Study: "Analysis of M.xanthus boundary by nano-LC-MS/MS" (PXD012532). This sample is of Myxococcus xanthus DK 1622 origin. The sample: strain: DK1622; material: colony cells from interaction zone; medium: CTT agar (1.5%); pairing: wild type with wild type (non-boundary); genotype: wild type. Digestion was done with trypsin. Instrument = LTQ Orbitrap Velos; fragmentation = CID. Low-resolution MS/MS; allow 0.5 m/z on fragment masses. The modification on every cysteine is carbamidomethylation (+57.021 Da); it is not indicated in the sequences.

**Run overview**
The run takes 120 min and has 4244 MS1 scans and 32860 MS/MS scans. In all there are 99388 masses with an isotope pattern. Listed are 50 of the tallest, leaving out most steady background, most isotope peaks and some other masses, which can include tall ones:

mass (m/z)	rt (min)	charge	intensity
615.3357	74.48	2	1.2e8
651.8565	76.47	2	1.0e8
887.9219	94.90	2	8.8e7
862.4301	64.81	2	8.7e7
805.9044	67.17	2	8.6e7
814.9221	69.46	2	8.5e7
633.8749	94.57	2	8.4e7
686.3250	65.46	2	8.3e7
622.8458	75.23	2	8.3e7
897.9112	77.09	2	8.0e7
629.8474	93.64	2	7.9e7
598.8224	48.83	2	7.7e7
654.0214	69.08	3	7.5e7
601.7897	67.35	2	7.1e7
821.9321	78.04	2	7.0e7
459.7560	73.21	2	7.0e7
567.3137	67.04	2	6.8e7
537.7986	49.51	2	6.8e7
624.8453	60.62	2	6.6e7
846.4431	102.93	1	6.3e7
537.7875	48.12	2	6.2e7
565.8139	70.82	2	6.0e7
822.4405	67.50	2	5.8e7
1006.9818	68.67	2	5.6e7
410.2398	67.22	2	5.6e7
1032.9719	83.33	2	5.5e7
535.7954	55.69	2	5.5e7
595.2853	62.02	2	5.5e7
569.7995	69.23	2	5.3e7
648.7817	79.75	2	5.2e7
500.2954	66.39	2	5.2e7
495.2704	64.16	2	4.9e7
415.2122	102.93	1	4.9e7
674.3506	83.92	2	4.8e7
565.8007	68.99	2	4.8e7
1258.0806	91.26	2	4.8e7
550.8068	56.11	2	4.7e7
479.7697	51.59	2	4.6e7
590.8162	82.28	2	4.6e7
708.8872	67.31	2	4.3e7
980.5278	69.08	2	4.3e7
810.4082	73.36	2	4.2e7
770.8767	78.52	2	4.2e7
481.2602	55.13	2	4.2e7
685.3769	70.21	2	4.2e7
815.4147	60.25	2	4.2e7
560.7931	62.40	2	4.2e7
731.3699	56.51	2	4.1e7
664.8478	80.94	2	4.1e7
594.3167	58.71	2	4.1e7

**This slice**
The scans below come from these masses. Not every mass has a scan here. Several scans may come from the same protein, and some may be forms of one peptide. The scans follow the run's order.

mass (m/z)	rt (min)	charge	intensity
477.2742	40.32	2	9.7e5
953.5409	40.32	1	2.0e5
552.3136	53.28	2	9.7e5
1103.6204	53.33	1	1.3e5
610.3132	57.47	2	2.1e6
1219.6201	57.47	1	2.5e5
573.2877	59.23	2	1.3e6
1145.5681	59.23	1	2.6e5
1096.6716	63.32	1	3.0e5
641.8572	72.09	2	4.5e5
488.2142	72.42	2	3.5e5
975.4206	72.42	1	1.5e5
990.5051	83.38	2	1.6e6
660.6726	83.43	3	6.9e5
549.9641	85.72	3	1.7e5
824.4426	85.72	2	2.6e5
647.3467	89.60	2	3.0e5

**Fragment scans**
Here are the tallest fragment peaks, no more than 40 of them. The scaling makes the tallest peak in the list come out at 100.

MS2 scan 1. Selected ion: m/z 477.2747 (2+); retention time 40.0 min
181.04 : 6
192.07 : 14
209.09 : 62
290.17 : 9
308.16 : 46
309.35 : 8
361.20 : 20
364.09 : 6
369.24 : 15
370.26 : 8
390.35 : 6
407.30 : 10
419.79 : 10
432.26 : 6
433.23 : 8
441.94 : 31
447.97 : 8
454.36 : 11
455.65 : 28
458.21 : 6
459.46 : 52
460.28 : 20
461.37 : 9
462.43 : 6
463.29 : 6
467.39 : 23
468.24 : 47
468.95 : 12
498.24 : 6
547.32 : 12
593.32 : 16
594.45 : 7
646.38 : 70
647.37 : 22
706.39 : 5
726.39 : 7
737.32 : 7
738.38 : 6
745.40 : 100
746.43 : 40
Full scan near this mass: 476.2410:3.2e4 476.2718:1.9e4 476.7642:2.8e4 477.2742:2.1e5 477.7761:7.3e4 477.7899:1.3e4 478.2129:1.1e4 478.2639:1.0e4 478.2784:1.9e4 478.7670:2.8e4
Assigned peaks: 361.20 = y3 +ITK; 547.32 = y5 +AD; 646.38 = y6 +V; 745.40 = y7 +V; 441.94 = y8^2 +H; 209.09 = b2 +AH; 308.16 = b3 +V; 407.30 = b4 +V; 593.32 = b6 +AD; 706.39 = b7 +I; 458.21 = y4-H2O; 192.07 = b2-NH3; 290.17 = b3-H2O; 181.04 = a2; 468.24 = prec-H2O^2; 594.45 = b6 iso1; 647.37 = y6 iso1; 746.43 = y7 iso1
Potential peptides:
- AHVVADITK, probability 0.99
Source protein: Glycine--tRNA ligase beta subunit (glyS, Q1D7R9)

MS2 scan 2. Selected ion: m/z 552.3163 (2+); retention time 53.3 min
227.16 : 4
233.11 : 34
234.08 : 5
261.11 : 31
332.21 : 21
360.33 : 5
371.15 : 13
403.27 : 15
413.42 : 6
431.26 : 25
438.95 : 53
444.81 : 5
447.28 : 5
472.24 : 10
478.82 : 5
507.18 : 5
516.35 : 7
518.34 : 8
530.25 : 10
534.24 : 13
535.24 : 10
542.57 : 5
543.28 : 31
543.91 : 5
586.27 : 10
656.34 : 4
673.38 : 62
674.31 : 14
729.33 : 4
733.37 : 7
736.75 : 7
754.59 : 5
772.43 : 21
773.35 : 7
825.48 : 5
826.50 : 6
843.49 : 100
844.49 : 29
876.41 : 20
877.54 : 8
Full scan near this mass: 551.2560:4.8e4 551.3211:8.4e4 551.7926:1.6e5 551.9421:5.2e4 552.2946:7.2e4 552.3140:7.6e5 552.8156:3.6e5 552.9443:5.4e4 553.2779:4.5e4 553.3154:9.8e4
Assigned peaks: 371.15 = y3 +PVR; 472.24 = y4 +T; 586.27 = y5 +N; 673.38 = y6 +S; 772.43 = y7 +V; 843.49 = y8 +A; 478.82 = y9^2 +I; 261.11 = b2 +FI; 332.21 = b3 +A; 431.26 = b4 +V; 518.34 = b5 +S; 733.37 = b7 +NT; 656.34 = y6-NH3; 825.48 = y8-H2O; 826.50 = y8-NH3; 233.11 = a2; 403.27 = a4; 543.28 = prec-H2O^2; 674.31 = y6 iso1; 773.35 = y7 iso1; 844.49 = y8 iso1
Potential peptides:
- FIAVSNTPVR, probability 0.99
Source protein: Glycine--tRNA ligase beta subunit (glyS, Q1D7R9)

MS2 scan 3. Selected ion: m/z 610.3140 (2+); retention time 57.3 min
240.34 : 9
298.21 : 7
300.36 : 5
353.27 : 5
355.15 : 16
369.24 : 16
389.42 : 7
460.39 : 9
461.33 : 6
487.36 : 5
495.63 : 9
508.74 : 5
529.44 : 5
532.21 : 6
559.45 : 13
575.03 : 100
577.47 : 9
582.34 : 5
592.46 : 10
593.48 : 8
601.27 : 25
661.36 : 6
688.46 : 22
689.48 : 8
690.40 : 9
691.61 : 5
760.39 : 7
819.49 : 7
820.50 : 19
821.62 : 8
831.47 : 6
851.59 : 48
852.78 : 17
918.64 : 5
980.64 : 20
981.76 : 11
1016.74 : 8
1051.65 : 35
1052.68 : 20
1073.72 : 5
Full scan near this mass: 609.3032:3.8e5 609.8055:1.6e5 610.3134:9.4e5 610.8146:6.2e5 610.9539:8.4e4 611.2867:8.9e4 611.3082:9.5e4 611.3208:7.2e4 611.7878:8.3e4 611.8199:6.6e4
Assigned peaks: 389.42 = y3 +LEK; 460.39 = y4 +A; 559.45 = y5 +V; 688.46 = y6 +E; 851.59 = y7 +Y; 980.64 = y8 +E; 1051.65 = y9 +A; 575.03 = y10^2 +P; 240.34 = b3 +APA; 369.24 = b4 +E; 532.21 = b5 +Y; 661.36 = b6 +E; 760.39 = b7 +V; 831.47 = b8 +A; 1073.72 = b10 +LE; 601.27 = prec-H2O^2; 689.48 = y6 iso1; 852.78 = y7 iso1; 981.76 = y8 iso1; 1052.68 = y9 iso1
Potential peptides:
- APAEYEVALEK, probability 0.99
Source protein: Glycine--tRNA ligase beta subunit (glyS, Q1D7R9)

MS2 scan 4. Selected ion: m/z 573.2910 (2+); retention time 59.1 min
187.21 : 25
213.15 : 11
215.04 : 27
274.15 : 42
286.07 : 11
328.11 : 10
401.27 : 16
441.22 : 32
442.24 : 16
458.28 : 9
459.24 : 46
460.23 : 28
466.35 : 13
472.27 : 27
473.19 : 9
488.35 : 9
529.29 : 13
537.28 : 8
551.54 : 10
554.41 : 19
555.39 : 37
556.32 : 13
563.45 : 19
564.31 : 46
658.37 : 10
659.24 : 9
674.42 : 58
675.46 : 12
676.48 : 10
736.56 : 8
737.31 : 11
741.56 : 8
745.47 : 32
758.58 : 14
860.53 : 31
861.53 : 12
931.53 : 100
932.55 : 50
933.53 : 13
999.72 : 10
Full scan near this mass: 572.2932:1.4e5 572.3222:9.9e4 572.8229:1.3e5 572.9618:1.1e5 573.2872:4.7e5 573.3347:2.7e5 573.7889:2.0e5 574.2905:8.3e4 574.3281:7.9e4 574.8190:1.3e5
Assigned peaks: 488.35 = y4; 674.42 = y6 +GE; 745.47 = y7 +A; 860.53 = y8 +D; 931.53 = y9 +A; 466.35 = y9^2; 215.04 = b2 +DV; 286.07 = b3 +A; 401.27 = b4 +D; 472.27 = b5 +A; 529.29 = b6 +G; 658.37 = b7 +E; 187.21 = a2; 564.31 = prec-H2O^2; 473.19 = b5 iso1; 675.46 = y6 iso1; 861.53 = y8 iso1; 932.55 = y9 iso1
Potential peptides:
- DVADAGEDIIK, probability 0.99
Source protein: Glycine--tRNA ligase beta subunit (glyS, Q1D7R9)

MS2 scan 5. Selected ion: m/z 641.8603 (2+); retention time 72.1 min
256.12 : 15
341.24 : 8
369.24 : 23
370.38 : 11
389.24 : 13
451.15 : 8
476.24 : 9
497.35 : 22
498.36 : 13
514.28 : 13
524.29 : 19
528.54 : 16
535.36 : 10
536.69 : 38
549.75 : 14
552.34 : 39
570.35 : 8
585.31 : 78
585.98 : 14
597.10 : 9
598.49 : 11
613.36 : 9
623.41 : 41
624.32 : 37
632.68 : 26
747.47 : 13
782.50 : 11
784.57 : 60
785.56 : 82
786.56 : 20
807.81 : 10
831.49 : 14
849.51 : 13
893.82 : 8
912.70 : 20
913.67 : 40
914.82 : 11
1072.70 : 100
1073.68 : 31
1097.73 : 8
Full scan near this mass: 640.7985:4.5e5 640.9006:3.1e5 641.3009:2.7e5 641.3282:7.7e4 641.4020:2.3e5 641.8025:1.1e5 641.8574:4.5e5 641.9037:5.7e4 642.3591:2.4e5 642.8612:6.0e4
Assigned peaks: 535.36 = y4; 747.47 = y6 +LV; 1072.70 = y9 +PEV; 585.31 = y10^2 +P; 389.24 = y3-H2O; 536.69 = y9^2 or b5; 1073.68 = y9 iso1
Potential peptides:
- LPPEVLVQEMK, probability 0.40
- another sequence or form, probability 0.60
Source protein: Glycine--tRNA ligase beta subunit (glyS, Q1D7R9), if the peptide is right

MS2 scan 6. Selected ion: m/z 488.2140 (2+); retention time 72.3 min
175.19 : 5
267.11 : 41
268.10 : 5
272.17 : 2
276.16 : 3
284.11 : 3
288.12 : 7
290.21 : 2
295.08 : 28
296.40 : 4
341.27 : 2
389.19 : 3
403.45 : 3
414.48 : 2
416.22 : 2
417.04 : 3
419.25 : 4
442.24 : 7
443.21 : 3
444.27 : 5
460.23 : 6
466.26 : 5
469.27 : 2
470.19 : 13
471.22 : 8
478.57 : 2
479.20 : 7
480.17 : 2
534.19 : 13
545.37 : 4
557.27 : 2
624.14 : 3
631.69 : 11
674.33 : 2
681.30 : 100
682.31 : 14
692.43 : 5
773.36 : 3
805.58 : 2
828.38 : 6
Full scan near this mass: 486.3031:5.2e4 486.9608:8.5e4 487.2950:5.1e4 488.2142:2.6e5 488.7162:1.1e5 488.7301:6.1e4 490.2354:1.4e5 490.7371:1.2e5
Assigned peaks: 175.19 = y1 +R; 290.21 = y2 +D; 419.25 = y3 +E; 534.19 = y4 +D; 681.30 = y5 +F; 828.38 = y6 +F; 295.08 = b2 +FF; 442.24 = b3 +F; 557.27 = b4 +D; 272.17 = y2-H2O; 267.11 = a2; 773.36 = a6; 479.20 = prec-H2O^2; 443.21 = b3 iso1; 682.31 = y5 iso1
Potential peptides:
- FFFDEDR, probability 0.99
Source protein: Glycine--tRNA ligase beta subunit (glyS, Q1D7R9)

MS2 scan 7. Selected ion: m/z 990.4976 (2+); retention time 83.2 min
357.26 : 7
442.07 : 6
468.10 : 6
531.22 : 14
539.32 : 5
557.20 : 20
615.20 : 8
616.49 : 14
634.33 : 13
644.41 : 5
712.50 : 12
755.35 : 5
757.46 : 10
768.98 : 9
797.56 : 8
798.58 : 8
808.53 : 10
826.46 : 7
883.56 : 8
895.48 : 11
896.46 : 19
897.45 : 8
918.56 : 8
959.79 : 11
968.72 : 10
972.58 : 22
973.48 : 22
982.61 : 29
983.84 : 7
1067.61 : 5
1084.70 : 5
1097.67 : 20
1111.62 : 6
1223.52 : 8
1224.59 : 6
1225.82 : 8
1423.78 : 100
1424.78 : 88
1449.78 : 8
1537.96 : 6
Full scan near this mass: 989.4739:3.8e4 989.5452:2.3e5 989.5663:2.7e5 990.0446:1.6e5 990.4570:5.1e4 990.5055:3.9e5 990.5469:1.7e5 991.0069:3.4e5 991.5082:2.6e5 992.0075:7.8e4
Assigned peaks: 531.22 = y5; 644.41 = y6 +I; 757.46 = y7 +L; 982.61 = y10 +PGA; 1097.67 = y11 +D; 1225.82 = y12 +Q; 1423.78 = y14 +PT; 712.50 = y14^2; 768.98 = y15^2 +L; 557.20 = b6; 755.35 = b8 +PT; 883.56 = b9 +Q; 1223.52 = b13; 1449.78 = b15 +LI; 539.32 = b6-H2O; 1067.61 = a11; 1224.59 = b13 iso1; 1424.78 = y14 iso1
Potential peptides:
- GAEDALPTQDPGALIGIADR, probability 0.90
Source protein: Glycine--tRNA ligase beta subunit (glyS, Q1D7R9)

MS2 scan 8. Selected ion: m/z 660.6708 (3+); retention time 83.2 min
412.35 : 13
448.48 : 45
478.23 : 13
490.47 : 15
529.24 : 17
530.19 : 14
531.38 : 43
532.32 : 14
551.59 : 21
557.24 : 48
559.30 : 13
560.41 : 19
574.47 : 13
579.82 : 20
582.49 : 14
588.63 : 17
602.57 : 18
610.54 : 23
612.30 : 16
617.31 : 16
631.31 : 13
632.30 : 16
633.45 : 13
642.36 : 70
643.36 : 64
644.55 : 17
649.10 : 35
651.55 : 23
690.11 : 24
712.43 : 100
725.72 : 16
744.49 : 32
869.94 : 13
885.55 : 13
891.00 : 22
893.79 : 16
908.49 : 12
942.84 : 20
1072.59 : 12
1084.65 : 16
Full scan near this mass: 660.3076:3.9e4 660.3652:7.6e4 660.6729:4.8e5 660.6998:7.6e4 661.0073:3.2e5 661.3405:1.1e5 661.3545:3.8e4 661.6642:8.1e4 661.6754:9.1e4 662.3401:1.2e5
Same neutral mass as scan 7, in a different charge state and at about the same time. Recurring here: scan 7's b6, y5 and y14^2.
Assigned peaks: 531.38 = y5; 885.55 = y9; 712.43 = y14^2; 557.24 = b6; 612.30 = b13^2; 725.72 = b15^2 +LI; 532.32 = y5 iso1
Potential peptides:
- GAEDALPTQDPGALIGIADR, probability 0.60
- another sequence or form, probability 0.40
Source protein: Glycine--tRNA ligase beta subunit (glyS, Q1D7R9), if the peptide is right

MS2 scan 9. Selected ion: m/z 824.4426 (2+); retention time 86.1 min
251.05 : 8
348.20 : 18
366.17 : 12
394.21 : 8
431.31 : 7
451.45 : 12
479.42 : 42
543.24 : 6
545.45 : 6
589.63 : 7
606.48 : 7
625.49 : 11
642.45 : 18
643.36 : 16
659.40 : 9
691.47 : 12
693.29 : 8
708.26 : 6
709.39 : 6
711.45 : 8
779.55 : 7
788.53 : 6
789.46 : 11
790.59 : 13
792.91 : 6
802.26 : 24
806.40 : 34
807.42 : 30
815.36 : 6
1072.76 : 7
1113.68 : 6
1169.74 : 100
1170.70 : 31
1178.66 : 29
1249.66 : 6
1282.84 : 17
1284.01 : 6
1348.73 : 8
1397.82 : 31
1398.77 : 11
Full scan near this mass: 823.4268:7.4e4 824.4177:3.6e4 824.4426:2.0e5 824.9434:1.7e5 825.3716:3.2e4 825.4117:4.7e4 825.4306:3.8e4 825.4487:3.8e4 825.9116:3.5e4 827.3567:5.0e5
Assigned peaks: 1072.76 = y9; 1169.74 = y10 +P; 1282.84 = y11 +L; 1397.82 = y12 +D; 251.05 = b2 +HL; 366.17 = b3 +D; 479.42 = b4 +L; 802.26 = b7 +PPE; 1113.68 = b10 +VLV; 348.20 = b3-H2O; 451.45 = a4 or b8^2; 815.36 = prec-H2O^2; 1170.70 = y10 iso1; 1284.01 = y11 iso1; 1398.77 = y12 iso1
Potential peptides:
- HLDLPPEVLVQEMK, probability 0.99
Source protein: Glycine--tRNA ligase beta subunit (glyS, Q1D7R9)

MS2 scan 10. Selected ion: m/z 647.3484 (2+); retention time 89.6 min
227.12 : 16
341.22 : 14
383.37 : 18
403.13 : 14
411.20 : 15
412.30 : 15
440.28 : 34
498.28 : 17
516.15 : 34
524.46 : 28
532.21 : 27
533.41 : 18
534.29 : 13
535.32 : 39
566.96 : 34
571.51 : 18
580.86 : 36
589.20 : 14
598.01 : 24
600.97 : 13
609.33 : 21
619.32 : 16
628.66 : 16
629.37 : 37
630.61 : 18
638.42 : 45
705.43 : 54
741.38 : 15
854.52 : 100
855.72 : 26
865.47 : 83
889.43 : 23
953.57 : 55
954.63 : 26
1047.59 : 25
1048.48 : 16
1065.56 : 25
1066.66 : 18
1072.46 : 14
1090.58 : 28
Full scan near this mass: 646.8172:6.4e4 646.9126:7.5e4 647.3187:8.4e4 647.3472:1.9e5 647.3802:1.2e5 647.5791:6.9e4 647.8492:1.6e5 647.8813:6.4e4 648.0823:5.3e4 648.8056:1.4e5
Assigned peaks: 535.32 = y5; 705.43 = y7 +GI; 865.47 = y8 +C; 1065.56 = y10 +SL; 589.20 = b5; 1090.58 = b10; 1047.59 = y10-H2O; 524.46 = y10-H2O^2; 411.20 = b4-H2O; 741.38 = b7-H2O; 1072.46 = b10-H2O; 638.42 = prec-H2O^2; 1048.48 = y10-H2O iso1; 1066.66 = y10 iso1
Potential peptides:
- LDSLCGIFAIGK, probability 0.90
Source protein: Glycine--tRNA ligase beta subunit (glyS, Q1D7R9)

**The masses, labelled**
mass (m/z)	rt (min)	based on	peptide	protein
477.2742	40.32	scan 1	AHVVADITK	glyS
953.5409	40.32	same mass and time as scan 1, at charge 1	AHVVADITK	glyS
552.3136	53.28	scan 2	FIAVSNTPVR	glyS
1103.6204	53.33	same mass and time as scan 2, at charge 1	FIAVSNTPVR	glyS
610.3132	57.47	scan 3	APAEYEVALEK	glyS
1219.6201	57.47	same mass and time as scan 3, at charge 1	APAEYEVALEK	glyS
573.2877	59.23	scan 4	DVADAGEDIIK	glyS
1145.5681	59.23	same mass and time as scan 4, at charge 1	DVADAGEDIIK	glyS
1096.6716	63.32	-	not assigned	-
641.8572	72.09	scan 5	LPPEVLVQEMK (only a guess)	glyS, if the peptide is right
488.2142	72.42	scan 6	FFFDEDR	glyS
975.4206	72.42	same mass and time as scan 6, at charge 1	FFFDEDR	glyS
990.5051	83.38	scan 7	GAEDALPTQDPGALIGIADR	glyS
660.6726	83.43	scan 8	GAEDALPTQDPGALIGIADR (uncertain)	glyS, if the peptide is right
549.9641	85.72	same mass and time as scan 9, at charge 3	HLDLPPEVLVQEMK	glyS
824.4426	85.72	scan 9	HLDLPPEVLVQEMK	glyS
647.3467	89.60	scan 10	LDSLCGIFAIGK	glyS

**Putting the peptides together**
- Scans 1, 2, 3, 4, 6, 7, 9 and 10: 8 peptides of Glycine--tRNA ligase beta subunit (glyS, Q1D7R9). These scans cover residues 59-69, 200-219, 267-280, 299-308, 330-336 and 438-469 of its 703 residues. Scans 5 and 8 may belong here too.